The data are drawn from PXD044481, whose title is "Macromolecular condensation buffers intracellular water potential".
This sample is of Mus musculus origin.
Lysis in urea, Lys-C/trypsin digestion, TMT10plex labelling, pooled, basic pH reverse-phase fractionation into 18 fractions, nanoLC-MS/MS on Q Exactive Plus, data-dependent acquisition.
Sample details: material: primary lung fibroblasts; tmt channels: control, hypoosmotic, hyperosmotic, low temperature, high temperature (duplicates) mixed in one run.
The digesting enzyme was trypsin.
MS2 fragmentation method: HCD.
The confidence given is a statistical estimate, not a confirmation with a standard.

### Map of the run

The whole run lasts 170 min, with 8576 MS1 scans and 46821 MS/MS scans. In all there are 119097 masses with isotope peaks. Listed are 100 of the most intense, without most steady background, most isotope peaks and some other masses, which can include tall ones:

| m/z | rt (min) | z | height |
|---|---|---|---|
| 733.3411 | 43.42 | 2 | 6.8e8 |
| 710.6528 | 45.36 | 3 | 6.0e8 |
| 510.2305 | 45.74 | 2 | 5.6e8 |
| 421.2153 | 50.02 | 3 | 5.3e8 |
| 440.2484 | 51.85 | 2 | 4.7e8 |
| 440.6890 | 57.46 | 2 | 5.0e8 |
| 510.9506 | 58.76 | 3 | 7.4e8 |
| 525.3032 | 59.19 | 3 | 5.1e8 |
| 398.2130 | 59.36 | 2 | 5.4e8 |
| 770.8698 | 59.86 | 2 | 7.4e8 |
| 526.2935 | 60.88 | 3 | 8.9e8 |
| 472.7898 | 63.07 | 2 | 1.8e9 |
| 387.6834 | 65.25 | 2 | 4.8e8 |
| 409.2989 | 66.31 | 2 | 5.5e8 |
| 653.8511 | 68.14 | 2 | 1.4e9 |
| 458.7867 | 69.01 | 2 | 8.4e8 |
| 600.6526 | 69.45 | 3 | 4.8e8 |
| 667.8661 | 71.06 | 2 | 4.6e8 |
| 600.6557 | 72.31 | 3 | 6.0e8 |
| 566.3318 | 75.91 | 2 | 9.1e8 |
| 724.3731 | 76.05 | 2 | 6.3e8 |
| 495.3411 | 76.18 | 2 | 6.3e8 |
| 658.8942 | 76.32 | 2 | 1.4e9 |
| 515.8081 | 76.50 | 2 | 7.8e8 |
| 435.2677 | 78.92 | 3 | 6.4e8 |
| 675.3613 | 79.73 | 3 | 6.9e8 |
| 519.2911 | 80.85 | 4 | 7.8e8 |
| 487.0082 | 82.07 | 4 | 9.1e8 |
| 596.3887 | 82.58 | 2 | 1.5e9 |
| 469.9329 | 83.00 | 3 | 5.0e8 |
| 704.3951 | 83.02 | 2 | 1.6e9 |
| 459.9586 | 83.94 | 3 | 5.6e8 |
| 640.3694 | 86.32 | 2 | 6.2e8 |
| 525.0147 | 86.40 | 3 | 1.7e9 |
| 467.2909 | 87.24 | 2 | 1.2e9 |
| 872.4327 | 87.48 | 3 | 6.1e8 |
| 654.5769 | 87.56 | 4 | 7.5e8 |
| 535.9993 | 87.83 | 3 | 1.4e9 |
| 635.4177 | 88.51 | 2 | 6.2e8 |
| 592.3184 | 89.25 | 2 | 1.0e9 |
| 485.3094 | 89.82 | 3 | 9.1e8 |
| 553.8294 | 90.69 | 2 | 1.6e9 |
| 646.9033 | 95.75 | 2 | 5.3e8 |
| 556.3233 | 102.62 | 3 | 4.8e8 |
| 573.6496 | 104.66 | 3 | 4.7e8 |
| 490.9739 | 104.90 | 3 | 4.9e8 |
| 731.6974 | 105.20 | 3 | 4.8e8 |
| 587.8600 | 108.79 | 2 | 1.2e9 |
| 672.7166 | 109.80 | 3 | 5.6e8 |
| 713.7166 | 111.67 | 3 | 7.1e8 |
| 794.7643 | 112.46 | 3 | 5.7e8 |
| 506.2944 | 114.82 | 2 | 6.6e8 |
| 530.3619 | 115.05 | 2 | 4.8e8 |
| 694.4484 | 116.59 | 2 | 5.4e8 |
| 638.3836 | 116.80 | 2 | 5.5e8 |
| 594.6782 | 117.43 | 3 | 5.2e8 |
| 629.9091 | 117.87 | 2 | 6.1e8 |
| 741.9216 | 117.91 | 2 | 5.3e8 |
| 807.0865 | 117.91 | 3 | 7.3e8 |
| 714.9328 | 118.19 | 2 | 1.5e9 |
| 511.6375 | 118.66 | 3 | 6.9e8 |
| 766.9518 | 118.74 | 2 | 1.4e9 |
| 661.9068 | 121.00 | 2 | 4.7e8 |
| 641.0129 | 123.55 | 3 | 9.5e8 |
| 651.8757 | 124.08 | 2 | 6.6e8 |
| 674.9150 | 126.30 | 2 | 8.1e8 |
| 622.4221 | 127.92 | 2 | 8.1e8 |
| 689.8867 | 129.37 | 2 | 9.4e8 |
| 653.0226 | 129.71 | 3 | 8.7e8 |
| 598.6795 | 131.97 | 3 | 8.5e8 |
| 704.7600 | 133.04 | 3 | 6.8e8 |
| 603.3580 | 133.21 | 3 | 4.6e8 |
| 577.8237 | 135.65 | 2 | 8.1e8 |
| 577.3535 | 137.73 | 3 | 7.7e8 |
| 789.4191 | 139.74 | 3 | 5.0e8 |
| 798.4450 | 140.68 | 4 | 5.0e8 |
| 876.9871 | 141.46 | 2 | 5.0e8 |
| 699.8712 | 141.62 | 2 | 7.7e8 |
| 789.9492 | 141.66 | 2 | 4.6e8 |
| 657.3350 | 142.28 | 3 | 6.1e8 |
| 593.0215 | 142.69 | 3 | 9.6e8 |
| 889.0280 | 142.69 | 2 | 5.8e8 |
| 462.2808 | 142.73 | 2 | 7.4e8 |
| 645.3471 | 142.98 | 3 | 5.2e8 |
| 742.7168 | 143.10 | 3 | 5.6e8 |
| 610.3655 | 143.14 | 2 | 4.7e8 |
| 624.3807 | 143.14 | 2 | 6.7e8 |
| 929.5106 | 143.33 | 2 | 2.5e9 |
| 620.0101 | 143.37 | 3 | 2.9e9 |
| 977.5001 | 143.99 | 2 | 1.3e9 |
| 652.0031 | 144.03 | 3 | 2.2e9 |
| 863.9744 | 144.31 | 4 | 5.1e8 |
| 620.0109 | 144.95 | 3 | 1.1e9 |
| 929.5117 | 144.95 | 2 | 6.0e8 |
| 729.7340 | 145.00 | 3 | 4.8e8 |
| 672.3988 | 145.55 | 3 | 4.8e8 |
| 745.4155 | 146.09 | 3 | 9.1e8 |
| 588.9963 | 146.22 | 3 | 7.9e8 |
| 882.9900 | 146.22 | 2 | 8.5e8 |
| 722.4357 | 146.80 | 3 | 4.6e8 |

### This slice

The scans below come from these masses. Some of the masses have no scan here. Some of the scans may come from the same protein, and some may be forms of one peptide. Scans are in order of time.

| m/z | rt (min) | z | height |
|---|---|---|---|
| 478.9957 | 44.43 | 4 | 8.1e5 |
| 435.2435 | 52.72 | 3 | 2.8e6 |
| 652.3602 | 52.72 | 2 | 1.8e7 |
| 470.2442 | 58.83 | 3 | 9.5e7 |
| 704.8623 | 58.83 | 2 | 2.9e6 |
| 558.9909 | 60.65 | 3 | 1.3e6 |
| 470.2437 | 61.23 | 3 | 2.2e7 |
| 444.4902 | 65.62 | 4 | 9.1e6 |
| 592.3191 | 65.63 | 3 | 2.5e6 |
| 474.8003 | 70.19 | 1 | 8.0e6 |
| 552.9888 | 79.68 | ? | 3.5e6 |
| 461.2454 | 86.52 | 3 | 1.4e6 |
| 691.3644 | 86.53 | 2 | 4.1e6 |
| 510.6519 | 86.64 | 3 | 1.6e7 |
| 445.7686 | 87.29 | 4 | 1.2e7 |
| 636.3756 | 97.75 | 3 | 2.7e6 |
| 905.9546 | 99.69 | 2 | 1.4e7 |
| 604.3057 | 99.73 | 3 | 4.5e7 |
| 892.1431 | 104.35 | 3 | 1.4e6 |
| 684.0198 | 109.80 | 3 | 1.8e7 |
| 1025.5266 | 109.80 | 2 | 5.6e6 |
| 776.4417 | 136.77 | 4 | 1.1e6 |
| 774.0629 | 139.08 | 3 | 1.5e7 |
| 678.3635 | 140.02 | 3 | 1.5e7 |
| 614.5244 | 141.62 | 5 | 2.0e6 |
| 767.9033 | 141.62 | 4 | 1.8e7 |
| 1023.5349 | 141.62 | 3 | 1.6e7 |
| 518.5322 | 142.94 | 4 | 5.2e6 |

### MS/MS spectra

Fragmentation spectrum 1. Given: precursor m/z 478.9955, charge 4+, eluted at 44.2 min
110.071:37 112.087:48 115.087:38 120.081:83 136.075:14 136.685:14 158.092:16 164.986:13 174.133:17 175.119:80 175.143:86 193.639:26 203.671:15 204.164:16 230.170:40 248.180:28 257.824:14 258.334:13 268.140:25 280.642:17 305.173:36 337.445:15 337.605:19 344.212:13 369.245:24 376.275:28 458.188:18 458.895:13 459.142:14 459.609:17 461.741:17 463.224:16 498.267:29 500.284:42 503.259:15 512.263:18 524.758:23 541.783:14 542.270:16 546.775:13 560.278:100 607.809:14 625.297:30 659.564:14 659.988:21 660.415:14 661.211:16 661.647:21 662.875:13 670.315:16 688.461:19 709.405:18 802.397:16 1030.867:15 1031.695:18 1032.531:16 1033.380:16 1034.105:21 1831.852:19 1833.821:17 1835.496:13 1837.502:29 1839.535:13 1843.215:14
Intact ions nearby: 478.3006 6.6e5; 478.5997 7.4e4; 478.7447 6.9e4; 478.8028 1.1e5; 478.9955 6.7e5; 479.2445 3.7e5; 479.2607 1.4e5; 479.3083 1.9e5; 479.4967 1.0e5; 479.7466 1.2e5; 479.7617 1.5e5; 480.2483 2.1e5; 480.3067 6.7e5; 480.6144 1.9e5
Candidate: (tmt)-RMFGGSGTSSRPSSNR
Conf.: 0.99
Runners-up: none in contention
Identified fragments: imm. R-NH3 at 112.087, imm. F at 120.081, y1-NH3 at 158.092, y1 at 175.119, b1^2 at 193.639, intact tag at 230.170, y5^2 at 280.642, b7^2 at 461.741, y4 at 463.224, b2-NH3 at 500.284, b8-H2O^2 at 503.259, b8^2 at 512.263, y10^2 at 524.758, b14^3 at 542.270, b9-H2O^2 at 546.775, y5 at 560.278, y13^2 at 625.297

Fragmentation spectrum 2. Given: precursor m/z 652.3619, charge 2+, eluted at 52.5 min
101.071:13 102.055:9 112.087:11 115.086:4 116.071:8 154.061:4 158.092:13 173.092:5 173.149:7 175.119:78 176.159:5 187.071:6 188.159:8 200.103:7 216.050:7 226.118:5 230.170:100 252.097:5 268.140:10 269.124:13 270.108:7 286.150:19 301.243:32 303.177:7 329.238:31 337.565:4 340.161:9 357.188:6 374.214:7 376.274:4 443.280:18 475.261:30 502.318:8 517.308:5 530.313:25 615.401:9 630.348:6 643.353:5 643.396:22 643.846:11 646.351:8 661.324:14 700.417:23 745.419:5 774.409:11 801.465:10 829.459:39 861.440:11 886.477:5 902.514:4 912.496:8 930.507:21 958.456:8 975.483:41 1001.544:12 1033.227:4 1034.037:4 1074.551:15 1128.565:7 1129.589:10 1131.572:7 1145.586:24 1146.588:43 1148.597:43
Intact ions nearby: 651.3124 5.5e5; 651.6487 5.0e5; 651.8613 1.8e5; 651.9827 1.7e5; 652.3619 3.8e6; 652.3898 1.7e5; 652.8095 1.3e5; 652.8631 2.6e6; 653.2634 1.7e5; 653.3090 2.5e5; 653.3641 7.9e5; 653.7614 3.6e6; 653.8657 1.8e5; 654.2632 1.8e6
Candidate: (tmt)-VNSLGETAQR
Conf.: 0.99
Runners-up: none in contention
Identified fragments: imm. Q at 101.071, imm. E at 102.055, imm. R-NH3 at 112.087, y1-NH3 at 158.092, internal TA at 173.092, y1 at 175.119, internal GE at 187.071, internal AQ at 200.103, intact tag at 230.170, y2-NH3 at 286.150, a1 at 301.243, y2 at 303.177, b1 at 329.238, y3-NH3 at 357.188, y3 at 374.214, b2 at 443.280, y4 at 475.261, a3 at 502.318, b3 at 530.313, a4 at 615.401, precursor-H2O^2 at 643.353, b4 at 643.396, precursor-NH3^2 at 643.846, y6 at 661.324, b5 at 700.417, y7 at 774.409, a6 at 801.465, b6 at 829.459, y8 at 861.440, a7 at 902.514, b7-H2O at 912.496, b7 at 930.507, y9-NH3 at 958.456, y9 at 975.483, b8 at 1001.544

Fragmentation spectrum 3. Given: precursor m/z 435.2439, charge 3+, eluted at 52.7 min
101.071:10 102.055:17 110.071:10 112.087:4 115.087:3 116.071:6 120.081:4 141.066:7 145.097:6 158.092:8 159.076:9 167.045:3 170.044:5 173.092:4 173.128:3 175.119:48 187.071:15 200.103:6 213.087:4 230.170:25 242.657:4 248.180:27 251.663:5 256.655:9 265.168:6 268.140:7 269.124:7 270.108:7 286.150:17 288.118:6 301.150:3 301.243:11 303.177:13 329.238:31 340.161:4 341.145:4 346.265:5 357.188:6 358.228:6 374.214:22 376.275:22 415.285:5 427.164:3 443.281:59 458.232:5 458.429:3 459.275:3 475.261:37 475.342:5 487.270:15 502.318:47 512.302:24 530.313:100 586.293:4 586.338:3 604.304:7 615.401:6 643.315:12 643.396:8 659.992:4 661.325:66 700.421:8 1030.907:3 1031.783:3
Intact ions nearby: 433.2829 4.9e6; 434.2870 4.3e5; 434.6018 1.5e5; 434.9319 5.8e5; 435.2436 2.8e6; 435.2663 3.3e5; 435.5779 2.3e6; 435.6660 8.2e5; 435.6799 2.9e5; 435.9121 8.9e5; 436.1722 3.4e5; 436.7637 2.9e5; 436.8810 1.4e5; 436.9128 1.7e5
Same neutral mass as scan 2, in a different charge state and at about the same time. Recurring here: scan 2's b3, b4, b5, y1, y2, y3, y4 and y6.
Candidate: (tmt)-VNSLGETAQR
Conf.: 0.99
Runners-up: none in contention
Identified fragments: imm. Q at 101.071, imm. E at 102.055, imm. R-NH3 at 112.087, internal TA-CO at 145.097, y1-NH3 at 158.092, internal GE-CO at 159.076, internal TA at 173.092, y1 at 175.119, internal GE at 187.071, internal AQ at 200.103, intact tag at 230.170, internal GET-H2O at 270.108, y2-NH3 at 286.150, internal GET at 288.118, internal TAQ at 301.150, a1 at 301.243, y2 at 303.177, b1 at 329.238, y3-NH3 at 357.188, y3 at 374.214, a2 at 415.285, b2 at 443.281, y4-NH3 at 458.232, y4 at 475.261, a3 at 502.318, b3-H2O at 512.302, b3 at 530.313, y5-H2O at 586.293, y5 at 604.304, a4 at 615.401, y6-H2O at 643.315, b4 at 643.396, y6 at 661.325, b5 at 700.421

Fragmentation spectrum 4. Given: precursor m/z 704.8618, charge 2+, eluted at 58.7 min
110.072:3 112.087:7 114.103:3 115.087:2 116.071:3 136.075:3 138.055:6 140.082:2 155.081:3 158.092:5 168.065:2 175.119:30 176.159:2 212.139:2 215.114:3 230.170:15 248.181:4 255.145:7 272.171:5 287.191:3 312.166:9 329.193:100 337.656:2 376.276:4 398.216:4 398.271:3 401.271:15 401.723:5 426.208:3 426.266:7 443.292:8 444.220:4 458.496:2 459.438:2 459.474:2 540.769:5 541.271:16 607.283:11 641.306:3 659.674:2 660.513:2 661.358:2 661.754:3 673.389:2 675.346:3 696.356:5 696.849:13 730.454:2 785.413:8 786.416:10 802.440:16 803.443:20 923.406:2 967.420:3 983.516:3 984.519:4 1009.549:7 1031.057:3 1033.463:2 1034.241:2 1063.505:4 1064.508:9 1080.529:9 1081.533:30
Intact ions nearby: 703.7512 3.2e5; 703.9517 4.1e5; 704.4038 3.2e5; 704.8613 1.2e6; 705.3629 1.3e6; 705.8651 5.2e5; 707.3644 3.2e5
Candidate: (tmt)-GRPFDYN(deam)GPR
Conf.: 0.99
Runners-up: none in contention
Identified fragments: imm. R-NH3 at 112.087, imm. Y at 136.075, internal GP at 155.081, y1-NH3 at 158.092, y1 at 175.119, intact tag at 230.170, y2-NH3 at 255.145, y2 at 272.171, b1 at 287.191, y3-NH3 at 312.166, y3 at 329.193, b5^2 at 401.723, y4-H2O at 426.208, b2-NH3 at 426.266, b2 at 443.292, y4 at 444.220, b7^2 at 540.769, y5 at 607.283, b5-NH3 at 785.413, b5 at 802.440, b7-NH3 at 1063.505, b7 at 1080.529

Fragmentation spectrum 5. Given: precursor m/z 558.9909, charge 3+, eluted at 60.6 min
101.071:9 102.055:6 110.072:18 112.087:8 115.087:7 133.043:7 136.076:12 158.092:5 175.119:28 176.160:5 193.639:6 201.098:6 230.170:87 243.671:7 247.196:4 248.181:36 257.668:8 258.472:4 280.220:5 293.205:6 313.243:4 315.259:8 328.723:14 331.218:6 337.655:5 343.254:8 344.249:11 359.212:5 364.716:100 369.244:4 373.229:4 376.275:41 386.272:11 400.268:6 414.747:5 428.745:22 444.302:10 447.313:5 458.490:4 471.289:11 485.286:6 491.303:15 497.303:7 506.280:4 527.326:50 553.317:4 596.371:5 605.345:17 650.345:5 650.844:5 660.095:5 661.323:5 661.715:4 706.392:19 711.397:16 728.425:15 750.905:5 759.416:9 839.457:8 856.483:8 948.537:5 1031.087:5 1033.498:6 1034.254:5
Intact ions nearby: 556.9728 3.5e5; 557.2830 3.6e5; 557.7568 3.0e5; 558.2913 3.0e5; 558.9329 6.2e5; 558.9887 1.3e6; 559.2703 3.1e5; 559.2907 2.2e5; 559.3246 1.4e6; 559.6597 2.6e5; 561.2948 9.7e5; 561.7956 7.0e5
Candidate: (tmt)-RQVDQLTNDK(tmt)
Conf.: 0.99
Runners-up: none in contention
Identified fragments: imm. Q at 101.071, imm. R-NH3 at 112.087, b1^2 at 193.639, intact tag at 230.170, b2^2 at 257.668, b4^2 at 364.716, y1 at 376.275, b1 at 386.272, b5^2 at 428.745, b6^2 at 485.286, y2 at 491.303, b2-NH3 at 497.303, precursor-NH3^3 at 553.317, b3-NH3 at 596.371, y3 at 605.345, b9^2 at 650.345, b9^2+i at 650.844, y4 at 706.392, b4-NH3 at 711.397, b4 at 728.425, b5-NH3 at 839.457, b5 at 856.483

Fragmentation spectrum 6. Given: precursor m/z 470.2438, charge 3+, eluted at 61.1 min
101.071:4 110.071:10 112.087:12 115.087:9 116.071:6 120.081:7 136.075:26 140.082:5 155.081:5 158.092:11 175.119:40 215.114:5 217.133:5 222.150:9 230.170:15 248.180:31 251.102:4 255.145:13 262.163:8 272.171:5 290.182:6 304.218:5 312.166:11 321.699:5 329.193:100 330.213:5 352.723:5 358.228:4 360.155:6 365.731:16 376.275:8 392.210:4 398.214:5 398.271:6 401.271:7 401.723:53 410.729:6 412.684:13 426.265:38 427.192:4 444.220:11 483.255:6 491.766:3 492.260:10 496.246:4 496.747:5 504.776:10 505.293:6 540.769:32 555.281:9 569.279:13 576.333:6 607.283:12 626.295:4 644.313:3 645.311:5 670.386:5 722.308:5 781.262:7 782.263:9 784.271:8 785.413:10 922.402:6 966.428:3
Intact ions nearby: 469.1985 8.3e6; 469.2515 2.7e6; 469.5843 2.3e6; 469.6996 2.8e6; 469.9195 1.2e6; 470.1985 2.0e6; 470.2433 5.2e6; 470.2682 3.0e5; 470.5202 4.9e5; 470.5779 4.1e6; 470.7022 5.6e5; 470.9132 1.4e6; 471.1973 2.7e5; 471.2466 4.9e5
Same neutral mass as scan 4, in a different charge state, but 2 min later. Recurring here: that scan's b5^2, b7^2, y1, y2, y3, y4 and y5.
Candidate: (tmt)-GRPFDYN(deam)GPR
Conf.: 0.99
Runners-up: none in contention
Identified fragments: imm. R-NH3 at 112.087, imm. F at 120.081, imm. Y at 136.075, internal GP at 155.081, y1-NH3 at 158.092, y1 at 175.119, b2^2 at 222.150, intact tag at 230.170, y2-NH3 at 255.145, b3-NH3^2 at 262.163, y2 at 272.171, y3-NH3 at 312.166, y3 at 329.193, internal PFD at 360.155, b5^2 at 401.723, b2-NH3 at 426.265, y4-NH3 at 427.192, y4 at 444.220, b6^2 at 483.255, b7^2 at 540.769, b8^2 at 569.279, y5 at 607.283, b4-NH3 at 670.386, y6 at 722.308, b5-NH3 at 785.413, y8 at 966.428

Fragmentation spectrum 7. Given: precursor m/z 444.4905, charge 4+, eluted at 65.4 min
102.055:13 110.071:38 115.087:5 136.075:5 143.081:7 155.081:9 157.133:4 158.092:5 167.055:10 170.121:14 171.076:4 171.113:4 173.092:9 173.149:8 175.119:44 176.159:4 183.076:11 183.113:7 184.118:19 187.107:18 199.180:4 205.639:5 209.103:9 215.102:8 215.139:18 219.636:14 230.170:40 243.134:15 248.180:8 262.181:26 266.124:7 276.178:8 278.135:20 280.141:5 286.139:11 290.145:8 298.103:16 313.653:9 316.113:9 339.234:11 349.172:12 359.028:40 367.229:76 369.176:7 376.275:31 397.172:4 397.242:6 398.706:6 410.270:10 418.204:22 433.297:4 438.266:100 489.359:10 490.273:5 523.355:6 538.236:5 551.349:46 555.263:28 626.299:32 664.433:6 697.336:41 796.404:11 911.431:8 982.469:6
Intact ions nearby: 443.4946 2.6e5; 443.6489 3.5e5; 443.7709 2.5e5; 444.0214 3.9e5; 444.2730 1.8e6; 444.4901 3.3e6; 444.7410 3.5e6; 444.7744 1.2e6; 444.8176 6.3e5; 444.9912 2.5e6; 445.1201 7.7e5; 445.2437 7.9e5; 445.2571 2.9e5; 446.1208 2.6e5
Candidate: (tmt)-HALLEADVAAHQDR
Conf.: 0.99
Runners-up: none in contention
Identified fragments: imm. E at 102.055, imm. H at 110.071, internal AA-CO at 115.087, internal AA at 143.081, y1-NH3 at 158.092, internal VA at 171.113, y1 at 175.119, b1^2 at 184.118, internal DV-CO at 187.107, internal AH at 209.103, internal DV at 215.102, internal LE-CO at 215.139, b2^2 at 219.636, intact tag at 230.170, internal LE at 243.134, internal HQ at 266.124, b3^2 at 276.178, y4^2 at 278.135, internal AAH at 280.141, internal ADV at 286.139, y2 at 290.145, internal EAD-H2O at 298.103, y5^2 at 313.653, internal EAD at 316.113, a1 at 339.234, y6^2 at 349.172, b1 at 367.229, b5^2 at 397.242, y7^2 at 398.706, a2 at 410.270, y3 at 418.204, b2 at 438.266, b7^2 at 490.273, a3 at 523.355, y4-NH3 at 538.236, b3 at 551.349, y4 at 555.263, y5 at 626.299, b4 at 664.433, y6 at 697.336, y7 at 796.404, y8 at 911.431, y9 at 982.469

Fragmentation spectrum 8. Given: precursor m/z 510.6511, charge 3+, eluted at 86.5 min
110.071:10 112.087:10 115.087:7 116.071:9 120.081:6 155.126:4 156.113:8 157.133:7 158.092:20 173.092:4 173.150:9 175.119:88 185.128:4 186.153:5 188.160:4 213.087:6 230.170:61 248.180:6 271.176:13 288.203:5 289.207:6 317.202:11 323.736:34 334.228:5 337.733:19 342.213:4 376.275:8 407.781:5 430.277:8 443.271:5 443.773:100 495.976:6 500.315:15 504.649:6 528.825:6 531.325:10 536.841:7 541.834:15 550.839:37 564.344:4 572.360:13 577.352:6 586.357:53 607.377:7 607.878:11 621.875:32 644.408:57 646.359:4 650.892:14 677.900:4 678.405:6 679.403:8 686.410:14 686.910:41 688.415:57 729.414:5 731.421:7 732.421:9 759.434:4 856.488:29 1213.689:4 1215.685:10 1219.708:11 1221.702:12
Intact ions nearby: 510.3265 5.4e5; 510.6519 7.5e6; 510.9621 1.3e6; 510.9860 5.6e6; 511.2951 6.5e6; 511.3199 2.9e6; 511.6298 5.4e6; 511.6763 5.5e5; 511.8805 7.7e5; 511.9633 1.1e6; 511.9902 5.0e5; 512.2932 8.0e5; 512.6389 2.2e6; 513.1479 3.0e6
Candidate: (tmt)-SK(tmt)PDLTAALR
Conf.: 0.99
Runners-up: none in contention
Identified fragments: imm. R-NH3 at 112.087, internal AL-CO at 157.133, y1-NH3 at 158.092, internal TA at 173.092, y1 at 175.119, internal AL at 185.128, internal PD at 213.087, intact tag at 230.170, y2-NH3 at 271.176, y2 at 288.203, a1 at 289.207, b1 at 317.202, b2^2 at 337.733, y3-NH3 at 342.213, y4 at 430.277, b4^2 at 443.773, b5^2 at 500.315, precursor-H2O^3 at 504.649, y5 at 531.325, b6-H2O^2 at 541.834, b6^2 at 550.839, b7-H2O^2 at 577.352, b7^2 at 586.357, y9^2 at 607.377, b8^2 at 621.875, y6 at 644.408, y7 at 759.434, y8 at 856.488

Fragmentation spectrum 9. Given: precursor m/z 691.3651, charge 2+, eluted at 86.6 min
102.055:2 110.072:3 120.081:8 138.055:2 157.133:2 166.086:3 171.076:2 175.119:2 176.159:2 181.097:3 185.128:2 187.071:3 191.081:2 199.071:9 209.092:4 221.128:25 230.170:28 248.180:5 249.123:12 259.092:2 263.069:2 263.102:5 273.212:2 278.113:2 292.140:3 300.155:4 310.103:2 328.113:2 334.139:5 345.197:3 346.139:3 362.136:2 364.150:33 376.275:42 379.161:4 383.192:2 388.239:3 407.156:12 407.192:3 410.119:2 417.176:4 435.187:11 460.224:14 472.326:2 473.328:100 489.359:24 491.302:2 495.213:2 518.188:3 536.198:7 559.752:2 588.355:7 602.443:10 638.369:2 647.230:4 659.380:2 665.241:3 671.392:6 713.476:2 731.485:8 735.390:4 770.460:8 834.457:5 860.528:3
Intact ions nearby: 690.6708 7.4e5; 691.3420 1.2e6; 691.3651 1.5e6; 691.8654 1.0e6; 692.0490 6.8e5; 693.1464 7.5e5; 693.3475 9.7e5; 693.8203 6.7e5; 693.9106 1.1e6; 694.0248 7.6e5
Candidate: TFDAIVM(ox)DPK(tmt)
Conf.: 0.99
Runners-up: none in contention
Identified fragments: imm. F at 120.081, internal AI-CO at 157.133, internal AI at 185.128, internal DA at 187.071, a2 at 221.128, intact tag at 230.170, b2 at 249.123, internal M(ox)D at 263.069, internal FD at 263.102, internal DAI at 300.155, internal FDA at 334.139, b3-H2O at 346.139, internal VM(ox)D at 362.136, b3 at 364.150, y1 at 376.275, a4 at 407.192, b4-H2O at 417.176, b4 at 435.187, y2 at 473.328, y3 at 588.355, y4-CH4SO at 671.392, y4 at 735.390, y5-CH4SO at 770.460, y5 at 834.457

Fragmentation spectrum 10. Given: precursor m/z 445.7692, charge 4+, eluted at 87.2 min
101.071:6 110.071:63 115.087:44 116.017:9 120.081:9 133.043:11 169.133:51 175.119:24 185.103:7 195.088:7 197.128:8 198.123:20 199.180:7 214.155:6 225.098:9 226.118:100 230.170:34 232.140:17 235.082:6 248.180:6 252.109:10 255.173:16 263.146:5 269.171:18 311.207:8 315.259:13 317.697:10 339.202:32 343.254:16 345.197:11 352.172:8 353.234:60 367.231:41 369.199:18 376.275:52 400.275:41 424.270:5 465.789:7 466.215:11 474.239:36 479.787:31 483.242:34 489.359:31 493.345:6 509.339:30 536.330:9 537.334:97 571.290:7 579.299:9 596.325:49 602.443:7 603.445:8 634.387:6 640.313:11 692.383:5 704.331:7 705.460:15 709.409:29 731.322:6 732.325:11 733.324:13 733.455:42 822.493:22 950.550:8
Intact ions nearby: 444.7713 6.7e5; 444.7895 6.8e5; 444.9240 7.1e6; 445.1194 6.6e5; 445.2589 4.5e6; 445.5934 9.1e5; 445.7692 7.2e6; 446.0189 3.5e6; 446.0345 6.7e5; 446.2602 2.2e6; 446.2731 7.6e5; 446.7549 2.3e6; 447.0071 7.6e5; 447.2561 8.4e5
Candidate: (tmt)-IGHPVPQIILNHGR
Conf.: 0.99
Runners-up: none in contention
Identified fragments: imm. Q at 101.071, imm. H at 110.071, internal PV-CO at 169.133, y1 at 175.119, y3^2 at 185.103, internal GH at 195.088, internal PV at 197.128, internal PQ-CO at 198.123, internal PQ at 226.118, intact tag at 230.170, y2 at 232.140, internal NH at 252.109, b3^2 at 269.171, a1 at 315.259, b4^2 at 317.697, internal PQI at 339.202, b1 at 343.254, y3-NH3 at 352.172, b5^2 at 367.231, y3 at 369.199, b2 at 400.275, y4-NH3 at 466.215, b7^2 at 479.787, y4 at 483.242, a3 at 509.339, b8^2 at 536.330, b3 at 537.334, y5-NH3 at 579.299, y5 at 596.325, b4 at 634.387, y6-NH3 at 692.383, a5 at 705.460, y6 at 709.409, b5 at 733.455, y7 at 822.493, y8 at 950.550

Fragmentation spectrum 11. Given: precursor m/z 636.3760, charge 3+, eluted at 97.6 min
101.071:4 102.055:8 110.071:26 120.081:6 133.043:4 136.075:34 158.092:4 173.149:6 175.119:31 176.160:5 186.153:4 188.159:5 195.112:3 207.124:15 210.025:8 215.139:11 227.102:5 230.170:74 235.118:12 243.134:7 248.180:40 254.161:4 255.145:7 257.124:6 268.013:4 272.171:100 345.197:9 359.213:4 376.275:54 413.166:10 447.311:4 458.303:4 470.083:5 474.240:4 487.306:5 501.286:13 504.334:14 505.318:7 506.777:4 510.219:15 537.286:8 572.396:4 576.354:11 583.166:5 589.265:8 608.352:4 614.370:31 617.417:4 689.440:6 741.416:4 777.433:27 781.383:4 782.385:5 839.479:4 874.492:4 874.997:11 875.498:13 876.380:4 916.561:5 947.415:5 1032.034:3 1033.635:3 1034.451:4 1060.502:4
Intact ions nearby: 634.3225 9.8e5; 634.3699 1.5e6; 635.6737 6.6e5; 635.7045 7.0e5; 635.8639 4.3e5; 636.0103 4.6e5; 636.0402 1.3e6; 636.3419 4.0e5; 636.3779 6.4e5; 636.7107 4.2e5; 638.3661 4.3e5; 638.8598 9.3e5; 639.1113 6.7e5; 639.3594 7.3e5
Candidate: (tmt)-DEDSAEALLK(tmt)K(tmt) with an M+1 precursor
Conf.: 0.80
Runners-up: another sequence or form (confidence 0.20)
Identified fragments: imm. E at 102.055, intact tag at 230.170, b1 at 345.197, y1 at 376.275, b2 at 474.240, b3 at 589.265, b6 at 876.380, b7 at 947.415, b8 at 1060.502

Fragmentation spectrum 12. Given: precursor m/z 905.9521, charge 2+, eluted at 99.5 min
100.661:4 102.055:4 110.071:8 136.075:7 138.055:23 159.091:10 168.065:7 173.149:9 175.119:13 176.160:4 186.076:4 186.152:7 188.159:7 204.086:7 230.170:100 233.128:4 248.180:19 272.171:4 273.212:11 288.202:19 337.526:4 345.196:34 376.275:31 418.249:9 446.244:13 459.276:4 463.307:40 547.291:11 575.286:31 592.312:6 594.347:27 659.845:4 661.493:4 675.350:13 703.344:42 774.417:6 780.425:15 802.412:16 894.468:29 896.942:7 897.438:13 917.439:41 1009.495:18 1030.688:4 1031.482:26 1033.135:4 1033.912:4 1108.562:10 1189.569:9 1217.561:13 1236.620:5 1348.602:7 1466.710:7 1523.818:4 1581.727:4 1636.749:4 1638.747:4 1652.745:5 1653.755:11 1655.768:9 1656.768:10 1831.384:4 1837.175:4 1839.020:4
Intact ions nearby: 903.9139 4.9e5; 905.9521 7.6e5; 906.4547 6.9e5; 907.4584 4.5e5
Candidate: (tmt)-DTEQVDNWMSK(tmt)
Conf.: 0.99
Runners-up: none in contention
Identified fragments: imm. E at 102.055, imm. W at 159.091, intact tag at 230.170, b1 at 345.196, y1 at 376.275, a2 at 418.249, b2 at 446.244, y2 at 463.307, a3 at 547.291, b3 at 575.286, y3 at 594.347, a4 at 675.350, b4 at 703.344, a5 at 774.417, y4 at 780.425, b5 at 802.412, y5 at 894.468, precursor-H2O^2 at 896.942, precursor-NH3^2 at 897.438, b6 at 917.439, y6 at 1009.495, b7 at 1031.482, y7 at 1108.562, a8 at 1189.569, b8 at 1217.561, y8 at 1236.620, b9 at 1348.602, y10 at 1466.710

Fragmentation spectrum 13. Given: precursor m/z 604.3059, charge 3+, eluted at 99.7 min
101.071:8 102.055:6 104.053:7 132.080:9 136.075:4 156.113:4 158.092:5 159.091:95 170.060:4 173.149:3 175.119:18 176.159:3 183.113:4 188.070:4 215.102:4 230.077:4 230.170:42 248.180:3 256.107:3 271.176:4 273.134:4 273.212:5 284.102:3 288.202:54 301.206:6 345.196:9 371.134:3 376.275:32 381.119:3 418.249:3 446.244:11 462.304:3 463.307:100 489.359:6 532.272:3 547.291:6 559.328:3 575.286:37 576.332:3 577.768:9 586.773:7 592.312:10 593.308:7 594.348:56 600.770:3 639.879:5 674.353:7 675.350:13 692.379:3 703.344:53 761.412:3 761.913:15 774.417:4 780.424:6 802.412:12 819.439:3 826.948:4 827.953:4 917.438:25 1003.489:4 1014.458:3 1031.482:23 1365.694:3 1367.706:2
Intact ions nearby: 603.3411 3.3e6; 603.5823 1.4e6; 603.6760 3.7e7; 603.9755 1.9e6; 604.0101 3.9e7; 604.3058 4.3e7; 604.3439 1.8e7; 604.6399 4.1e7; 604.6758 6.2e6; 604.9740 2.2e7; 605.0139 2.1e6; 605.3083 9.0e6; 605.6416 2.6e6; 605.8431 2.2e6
Same neutral mass as scan 12, at another charge and at about the same time. Recurring here: that scan's b4, b5, b6, b7, y1, y2, y3 and y4.
Candidate: (tmt)-DTEQVDNWMSK(tmt)
Conf.: 0.99
Runners-up: none in contention
Identified fragments: imm. Q at 101.071, imm. E at 102.055, imm. M at 104.053, imm. W at 159.091, internal VD at 215.102, internal DN at 230.077, intact tag at 230.170, b1 at 345.196, y1 at 376.275, a2 at 418.249, b2 at 446.244, y2 at 463.307, a3 at 547.291, b3 at 575.286, y3-H2O at 576.332, y3 at 594.348, a4 at 675.350, b4 at 703.344, a5 at 774.417, y4 at 780.424, b5 at 802.412, b6 at 917.438, a7 at 1003.489, b7-NH3 at 1014.458, b7 at 1031.482

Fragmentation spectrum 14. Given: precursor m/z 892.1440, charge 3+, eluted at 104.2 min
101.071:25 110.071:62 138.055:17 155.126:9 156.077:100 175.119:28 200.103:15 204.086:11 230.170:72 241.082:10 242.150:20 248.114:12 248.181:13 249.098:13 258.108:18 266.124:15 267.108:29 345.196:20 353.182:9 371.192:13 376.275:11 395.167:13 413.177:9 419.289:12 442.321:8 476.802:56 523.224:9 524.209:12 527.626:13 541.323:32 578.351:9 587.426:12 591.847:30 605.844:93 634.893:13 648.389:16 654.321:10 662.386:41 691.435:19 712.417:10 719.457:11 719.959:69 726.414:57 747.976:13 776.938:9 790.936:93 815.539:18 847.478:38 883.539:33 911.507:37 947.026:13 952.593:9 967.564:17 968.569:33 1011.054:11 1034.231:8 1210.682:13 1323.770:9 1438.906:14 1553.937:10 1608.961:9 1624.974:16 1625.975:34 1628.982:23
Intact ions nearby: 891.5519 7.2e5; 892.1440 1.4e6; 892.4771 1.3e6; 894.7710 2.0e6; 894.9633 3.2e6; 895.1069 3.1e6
Candidate: (tmt)-K(tmt)LHDEEIQELQAQIQEQH
Conf.: 0.99
Runners-up: none in contention
Identified fragments: imm. Q at 101.071, imm. H at 110.071, y1 at 156.077, internal QA at 200.103, intact tag at 230.170, internal IQ at 242.150, internal QE at 258.108, y2-H2O at 266.124, y2-NH3 at 267.108, internal EIQ-H2O at 353.182, internal EIQ at 371.192, y3-H2O at 395.167, y3 at 413.177, b3^2 at 419.289, b4^2 at 476.802, y4-H2O at 523.224, y4-NH3 at 524.209, b5^2 at 541.323, b1 at 587.426, b6^2 at 605.844, y5 at 654.321, b7^2 at 662.386, b8^2 at 726.414, b9^2 at 790.936, b10^2 at 847.478, b11^2 at 911.507, b12^2 at 947.026, b4 at 952.593, b13^2 at 1011.054, b6 at 1210.682, b7 at 1323.770

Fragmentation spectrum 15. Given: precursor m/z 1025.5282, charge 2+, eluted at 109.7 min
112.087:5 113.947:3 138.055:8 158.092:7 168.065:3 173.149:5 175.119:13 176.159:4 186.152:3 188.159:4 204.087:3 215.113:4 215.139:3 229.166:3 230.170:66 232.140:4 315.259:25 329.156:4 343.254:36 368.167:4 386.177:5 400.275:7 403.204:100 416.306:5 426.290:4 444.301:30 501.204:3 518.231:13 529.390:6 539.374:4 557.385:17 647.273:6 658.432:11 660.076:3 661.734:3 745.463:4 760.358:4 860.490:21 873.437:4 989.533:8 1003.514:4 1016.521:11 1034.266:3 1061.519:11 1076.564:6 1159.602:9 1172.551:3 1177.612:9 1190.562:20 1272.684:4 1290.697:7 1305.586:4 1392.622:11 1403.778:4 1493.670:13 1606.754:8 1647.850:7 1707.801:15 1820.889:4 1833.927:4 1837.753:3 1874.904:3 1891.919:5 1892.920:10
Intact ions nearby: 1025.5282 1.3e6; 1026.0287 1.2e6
Candidate: (tmt)-LTLTSDESTLIEDGNGR
Conf.: 0.99
Runners-up: none in contention
Identified fragments: imm. R-NH3 at 112.087, y1-NH3 at 158.092, y1 at 175.119, y2-NH3 at 215.113, internal TL at 215.139, intact tag at 230.170, y2 at 232.140, a1 at 315.259, y3-NH3 at 329.156, b1 at 343.254, y4-NH3 at 386.177, y4 at 403.204, a2 at 416.306, b2-H2O at 426.290, b2 at 444.301, y5-NH3 at 501.204, y5 at 518.231, a3 at 529.390, b3-H2O at 539.374, b3 at 557.385, y6 at 647.273, b4 at 658.432, b5 at 745.463, y7 at 760.358, b6 at 860.490, y8 at 873.437, b7 at 989.533, precursor-H2O^2 at 1016.521, y10 at 1061.519, b8 at 1076.564, b9-H2O at 1159.602, y11-H2O at 1172.551, b9 at 1177.612, y11 at 1190.562, b10-H2O at 1272.684, b10 at 1290.697, y12 at 1305.586, y13 at 1392.622, b11 at 1403.778, y14 at 1493.670, y15 at 1606.754, b13 at 1647.850, y16 at 1707.801

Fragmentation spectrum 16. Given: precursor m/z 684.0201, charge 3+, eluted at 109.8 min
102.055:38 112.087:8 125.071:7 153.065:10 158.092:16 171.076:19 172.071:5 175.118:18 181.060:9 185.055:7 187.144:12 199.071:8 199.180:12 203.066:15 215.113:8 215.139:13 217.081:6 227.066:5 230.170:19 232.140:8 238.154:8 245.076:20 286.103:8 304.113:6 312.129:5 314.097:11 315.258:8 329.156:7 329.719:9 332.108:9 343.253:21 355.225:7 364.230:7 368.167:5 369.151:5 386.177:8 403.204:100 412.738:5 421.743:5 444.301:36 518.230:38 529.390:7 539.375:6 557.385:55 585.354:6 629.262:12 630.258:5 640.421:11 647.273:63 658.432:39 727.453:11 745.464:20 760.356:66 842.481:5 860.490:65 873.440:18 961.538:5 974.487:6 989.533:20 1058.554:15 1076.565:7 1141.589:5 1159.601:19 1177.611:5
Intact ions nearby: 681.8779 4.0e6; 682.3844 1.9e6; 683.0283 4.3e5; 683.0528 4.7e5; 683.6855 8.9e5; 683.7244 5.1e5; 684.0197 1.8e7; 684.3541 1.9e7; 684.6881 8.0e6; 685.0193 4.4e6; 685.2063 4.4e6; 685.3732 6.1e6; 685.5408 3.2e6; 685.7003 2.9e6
Same neutral mass as scan 15, at another charge and at about the same time. Recurring here: scan 15's b9, y1, y2, y4, y5, y6, y7 and y8.
Candidate: (tmt)-LTLTSDESTLIEDGNGR
Conf.: 0.99
Runners-up: none in contention
Identified fragments: imm. E at 102.055, imm. R-NH3 at 112.087, y1-NH3 at 158.092, internal GN at 172.071, y1 at 175.118, internal SD-H2O at 185.055, internal TL-CO at 187.144, internal ES-H2O at 199.071, internal SD at 203.066, y2-NH3 at 215.113, internal TL at 215.139, internal ES at 217.081, internal DE-H2O at 227.066, intact tag at 230.170, y2 at 232.140, internal DE at 245.076, internal TSD-H2O at 286.103, internal TSD at 304.113, internal SDE-H2O at 314.097, a1 at 315.258, y3-NH3 at 329.156, internal SDE at 332.108, b1 at 343.253, y4-NH3 at 386.177, y4 at 403.204, b2 at 444.301, y5 at 518.230, a3 at 529.390, b3-H2O at 539.375, b3 at 557.385, y6-H2O at 629.262, b4-H2O at 640.421, y6 at 647.273, b4 at 658.432, b5-H2O at 727.453, b5 at 745.464, y7 at 760.356, b6-H2O at 842.481, b6 at 860.490, y8 at 873.440, a7 at 961.538, y9 at 974.487, b7 at 989.533, b8-H2O at 1058.554, b8 at 1076.565, b9-H2O at 1159.601, b9 at 1177.611

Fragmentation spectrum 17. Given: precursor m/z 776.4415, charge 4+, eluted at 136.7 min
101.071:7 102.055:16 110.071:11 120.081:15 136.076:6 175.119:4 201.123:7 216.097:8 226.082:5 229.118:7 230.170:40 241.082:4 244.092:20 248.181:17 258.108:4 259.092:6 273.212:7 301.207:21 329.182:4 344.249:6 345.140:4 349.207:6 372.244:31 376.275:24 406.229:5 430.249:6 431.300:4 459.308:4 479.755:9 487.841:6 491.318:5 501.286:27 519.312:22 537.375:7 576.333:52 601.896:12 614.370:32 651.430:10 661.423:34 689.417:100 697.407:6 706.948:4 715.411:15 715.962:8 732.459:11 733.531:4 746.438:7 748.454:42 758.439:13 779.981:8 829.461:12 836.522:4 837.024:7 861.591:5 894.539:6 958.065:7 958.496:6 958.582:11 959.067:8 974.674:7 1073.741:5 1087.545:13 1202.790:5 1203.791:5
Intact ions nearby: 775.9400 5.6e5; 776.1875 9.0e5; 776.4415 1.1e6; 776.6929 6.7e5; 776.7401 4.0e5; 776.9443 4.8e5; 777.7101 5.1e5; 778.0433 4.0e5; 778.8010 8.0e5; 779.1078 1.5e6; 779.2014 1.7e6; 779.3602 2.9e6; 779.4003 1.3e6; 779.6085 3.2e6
Candidate: (tmt)-EAALTNEEVGADLEQVEVLQK(tmt)K(tmt) with an M+2 precursor
Conf.: 0.98
Runners-up: none in contention
Identified fragments: imm. Q at 101.071, imm. E at 102.055, intact tag at 230.170, internal GAD at 244.092, internal LTN at 329.182, internal TNE at 345.140, y1 at 376.275, b2 at 430.249, y3^2 at 431.300, y4^2 at 487.841, b3 at 501.286, y5^2 at 537.375, y6^2 at 601.896, b4 at 614.370, y7^2 at 651.430, b5-H2O at 697.407, y8-NH3^2 at 706.948, b5 at 715.411, y2 at 733.531, y9^2 at 779.981, b6 at 829.461, y10^2 at 836.522, y10^2+i at 837.024, y3 at 861.591, y13^2 at 958.065, b7 at 958.496, y4 at 974.674, y5 at 1073.741, b8 at 1087.545, y6 at 1202.790, y6+i at 1203.791

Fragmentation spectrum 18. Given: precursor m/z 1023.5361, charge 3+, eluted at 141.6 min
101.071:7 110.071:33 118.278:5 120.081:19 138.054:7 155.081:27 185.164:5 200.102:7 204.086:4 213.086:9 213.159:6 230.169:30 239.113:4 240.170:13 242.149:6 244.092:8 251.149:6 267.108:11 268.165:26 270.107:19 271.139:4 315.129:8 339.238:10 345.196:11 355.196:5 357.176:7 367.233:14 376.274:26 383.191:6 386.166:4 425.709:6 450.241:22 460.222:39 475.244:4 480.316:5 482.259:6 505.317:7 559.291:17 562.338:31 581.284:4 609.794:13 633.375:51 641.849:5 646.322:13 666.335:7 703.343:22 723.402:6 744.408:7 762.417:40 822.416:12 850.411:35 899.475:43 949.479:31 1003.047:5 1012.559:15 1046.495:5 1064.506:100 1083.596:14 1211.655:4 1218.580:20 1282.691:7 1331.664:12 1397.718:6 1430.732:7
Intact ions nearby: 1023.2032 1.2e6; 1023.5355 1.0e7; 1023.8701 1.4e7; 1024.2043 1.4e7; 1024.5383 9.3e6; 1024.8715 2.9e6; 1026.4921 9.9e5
Candidate: (tmt)-DDVSGFVDPGLVLQDAQALHEAGEK(tmt)
Conf.: 0.99
Runners-up: none in contention
Identified fragments: imm. Q at 101.071, imm. H at 110.071, imm. F at 120.081, internal PG at 155.081, internal LV-CO at 185.164, internal AQ at 200.102, internal DP at 213.086, internal LV at 213.159, intact tag at 230.169, internal HE-CO at 239.113, internal LQ at 242.149, internal QD at 244.092, internal LH at 251.149, internal HE at 267.108, internal PGL at 268.165, internal DPG at 270.107, internal AQA at 271.139, internal QDA at 315.129, b1 at 345.196, internal LQD at 357.176, internal PGLV at 367.233, y1 at 376.274, internal DPGL at 383.191, internal DAQA at 386.166, y6^2 at 450.241, b2 at 460.222, internal PGLVL at 480.316, y2 at 505.317, b3 at 559.291, y3 at 562.338, y4 at 633.375, y10^2 at 641.849, b4 at 646.322, b5 at 703.343, y5-H2O at 744.408, y5 at 762.417, a6 at 822.416, b6 at 850.411, y6 at 899.475, b7 at 949.479, y17^2 at 1003.047, y7 at 1012.559, b8-H2O at 1046.495, b8 at 1064.506, y8 at 1083.596, y9 at 1211.655, b10 at 1218.580, y10 at 1282.691, b11 at 1331.664, y11 at 1397.718, b12 at 1430.732

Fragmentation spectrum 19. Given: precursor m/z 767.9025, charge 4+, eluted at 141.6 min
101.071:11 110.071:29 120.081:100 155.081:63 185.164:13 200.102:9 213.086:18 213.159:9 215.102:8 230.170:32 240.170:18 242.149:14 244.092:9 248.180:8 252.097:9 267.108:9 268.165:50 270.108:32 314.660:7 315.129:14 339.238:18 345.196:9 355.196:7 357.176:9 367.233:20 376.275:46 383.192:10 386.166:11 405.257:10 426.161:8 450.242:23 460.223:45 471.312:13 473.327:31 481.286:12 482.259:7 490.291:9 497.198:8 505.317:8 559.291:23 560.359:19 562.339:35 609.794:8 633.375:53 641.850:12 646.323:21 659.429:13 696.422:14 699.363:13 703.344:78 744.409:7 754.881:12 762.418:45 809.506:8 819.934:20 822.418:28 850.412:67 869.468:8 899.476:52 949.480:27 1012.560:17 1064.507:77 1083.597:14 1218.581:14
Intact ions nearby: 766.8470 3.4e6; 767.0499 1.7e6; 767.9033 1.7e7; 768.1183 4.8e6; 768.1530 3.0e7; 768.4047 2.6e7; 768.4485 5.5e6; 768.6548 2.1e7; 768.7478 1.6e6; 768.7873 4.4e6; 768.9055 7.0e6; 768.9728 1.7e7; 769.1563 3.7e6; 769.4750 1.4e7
The same neutral mass as scan 18, in a different charge state and at about the same time. Shared peaks include scan 18's y3, y4, y5, y6, y6^2, y7, y8 and y10^2.
Candidate: (tmt)-DDVSGFVDPGLVLQDAQALHEAGEK(tmt)
Conf.: 0.99
Runners-up: none in contention
Identified fragments: imm. Q at 101.071, imm. H at 110.071, imm. F at 120.081, internal PG at 155.081, internal LV-CO at 185.164, internal AQ at 200.102, internal DP at 213.086, internal LV at 213.159, internal DV at 215.102, intact tag at 230.170, internal LQ at 242.149, internal QD at 244.092, internal HE at 267.108, internal PGL at 268.165, internal DPG at 270.108, internal QDA at 315.129, b1 at 345.196, internal LQD at 357.176, internal PGLV at 367.233, y1 at 376.275, internal DPGL at 383.192, internal DAQA at 386.166, y6^2 at 450.242, b2 at 460.223, y2 at 505.317, b3 at 559.291, y3 at 562.339, y4 at 633.375, y10^2 at 641.850, b4 at 646.323, y11^2 at 699.363, b5 at 703.344, y5-H2O at 744.409, y12-NH3^2 at 754.881, y5 at 762.418, y13^2 at 819.934, a6 at 822.418, b6 at 850.412, y14^2 at 869.468, y6 at 899.476, b7 at 949.480, y7 at 1012.560, b8 at 1064.507, y8 at 1083.597, b10 at 1218.581

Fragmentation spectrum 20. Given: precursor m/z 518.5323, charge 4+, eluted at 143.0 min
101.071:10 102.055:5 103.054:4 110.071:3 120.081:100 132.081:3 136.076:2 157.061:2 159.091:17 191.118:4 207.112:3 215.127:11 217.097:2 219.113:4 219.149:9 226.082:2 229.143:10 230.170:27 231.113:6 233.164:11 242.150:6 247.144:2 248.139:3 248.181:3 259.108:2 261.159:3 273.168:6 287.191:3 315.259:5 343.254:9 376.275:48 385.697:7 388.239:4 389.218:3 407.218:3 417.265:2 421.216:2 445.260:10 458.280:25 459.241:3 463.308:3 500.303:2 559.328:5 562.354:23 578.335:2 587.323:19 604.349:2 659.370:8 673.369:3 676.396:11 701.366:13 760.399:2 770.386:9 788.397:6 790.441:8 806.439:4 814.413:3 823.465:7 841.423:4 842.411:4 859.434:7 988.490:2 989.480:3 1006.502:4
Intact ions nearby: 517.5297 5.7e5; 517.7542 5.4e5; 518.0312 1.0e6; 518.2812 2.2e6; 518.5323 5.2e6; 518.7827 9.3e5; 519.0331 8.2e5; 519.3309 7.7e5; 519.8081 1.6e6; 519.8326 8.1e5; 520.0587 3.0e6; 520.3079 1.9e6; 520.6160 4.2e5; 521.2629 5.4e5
Candidate: (tmt)-LDENSAFLQFNWK(tmt) with an M+1 precursor
Conf.: 0.99
Runners-up: none in contention
Identified fragments: imm. Q at 101.071, imm. E at 102.055, imm. F at 120.081, imm. W at 159.091, internal AF-CO at 191.118, internal AF at 219.113, intact tag at 230.170, internal FL-CO at 233.164, internal LQ at 242.150, internal FL at 261.159, y2-NH3^2 at 273.168, a1 at 315.259, b1 at 343.254, y1 at 376.275, internal FLQ at 389.218, b2 at 458.280, a3 at 559.328, y2 at 562.354, b3 at 587.323, y3-NH3 at 659.370, a4 at 673.369, y3 at 676.396, b4 at 701.366, a5 at 760.399, b5-H2O at 770.386, b5 at 788.397, y4-NH3 at 806.439, y4 at 823.465, b6-H2O at 841.423, b6-NH3 at 842.411, b6 at 859.434, b7-H2O at 988.490, b7-NH3 at 989.480, b7 at 1006.502

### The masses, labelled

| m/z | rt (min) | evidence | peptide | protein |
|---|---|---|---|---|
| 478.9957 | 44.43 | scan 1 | (tmt)-RMFGGSGTSSRPSSNR | Vim |
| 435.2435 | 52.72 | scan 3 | (tmt)-VNSLGETAQR | Sptan1 |
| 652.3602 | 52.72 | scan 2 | (tmt)-VNSLGETAQR | Sptan1 |
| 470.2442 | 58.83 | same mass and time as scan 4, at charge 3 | (tmt)-GRPFDYN(deam)GPR | Pdia4 |
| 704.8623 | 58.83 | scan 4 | (tmt)-GRPFDYN(deam)GPR | Pdia4 |
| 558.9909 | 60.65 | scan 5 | (tmt)-RQVDQLTNDK(tmt) | Vim |
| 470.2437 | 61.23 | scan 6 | (tmt)-GRPFDYN(deam)GPR | Pdia4 |
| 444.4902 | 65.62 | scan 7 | (tmt)-HALLEADVAAHQDR | Sptan1 |
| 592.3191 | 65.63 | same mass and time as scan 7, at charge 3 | (tmt)-HALLEADVAAHQDR | Sptan1 |
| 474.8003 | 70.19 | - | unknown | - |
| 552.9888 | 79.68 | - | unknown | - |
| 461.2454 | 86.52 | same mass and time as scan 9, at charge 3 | TFDAIVM(ox)DPK(tmt) | Pdia4 |
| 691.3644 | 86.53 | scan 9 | TFDAIVM(ox)DPK(tmt) | Pdia4 |
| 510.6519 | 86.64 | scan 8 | (tmt)-SK(tmt)PDLTAALR | Vim (or a close relative) |
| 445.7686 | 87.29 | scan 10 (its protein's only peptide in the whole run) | (tmt)-IGHPVPQIILNHGR | Glmn (rests on one peptide) |
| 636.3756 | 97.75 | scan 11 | (tmt)-DEDSAEALLK(tmt)K(tmt) with an M+1 precursor (uncertain) | Sptan1, if the peptide is right |
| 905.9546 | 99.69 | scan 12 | (tmt)-DTEQVDNWMSK(tmt) | Sptan1 |
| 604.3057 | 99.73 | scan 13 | (tmt)-DTEQVDNWMSK(tmt) | Sptan1 |
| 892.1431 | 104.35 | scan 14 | (tmt)-K(tmt)LHDEEIQELQAQIQEQH | Vim |
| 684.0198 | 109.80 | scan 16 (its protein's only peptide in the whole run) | (tmt)-LTLTSDESTLIEDGNGR | Serinc1 (rests on one peptide) |
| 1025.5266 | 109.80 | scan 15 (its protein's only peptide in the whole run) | (tmt)-LTLTSDESTLIEDGNGR | Serinc1 (rests on one peptide) |
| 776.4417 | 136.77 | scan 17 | (tmt)-EAALTNEEVGADLEQVEVLQK(tmt)K(tmt) with an M+2 precursor | Sptan1 |
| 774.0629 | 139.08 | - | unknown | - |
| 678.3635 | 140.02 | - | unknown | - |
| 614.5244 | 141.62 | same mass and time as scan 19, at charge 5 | (tmt)-DDVSGFVDPGLVLQDAQALHEAGEK(tmt) | Anxa8 |
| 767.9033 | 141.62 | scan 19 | (tmt)-DDVSGFVDPGLVLQDAQALHEAGEK(tmt) | Anxa8 |
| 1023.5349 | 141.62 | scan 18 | (tmt)-DDVSGFVDPGLVLQDAQALHEAGEK(tmt) | Anxa8 |
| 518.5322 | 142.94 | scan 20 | (tmt)-LDENSAFLQFNWK(tmt) with an M+1 precursor | Sptan1 |

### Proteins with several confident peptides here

- Scans 1, 5, 8 and 14: 4 peptides of Vimentin (Vim, P20152). These scans cover residues 13-28, 159-168, 236-253 and 261-270 of its 466 residues. 1 of the peptides could also come from a close relative.
- Scans 2, 3, 7, 12, 13, 17 and 20: 5 peptides of Spectrin alpha chain, non-erythrocytic 1 (Sptan1, P16546). These scans cover residues 475-485, 720-733, 1111-1132, 1289-1298 and 1972-1984 of its 2472 residues. Scan 11 may belong here too.
- Scans 4, 6 and 9: 2 peptides of Protein disulfide-isomerase A4 (Pdia4, P08003). These scans cover residues 254-263 and 527-536 of its 638 residues.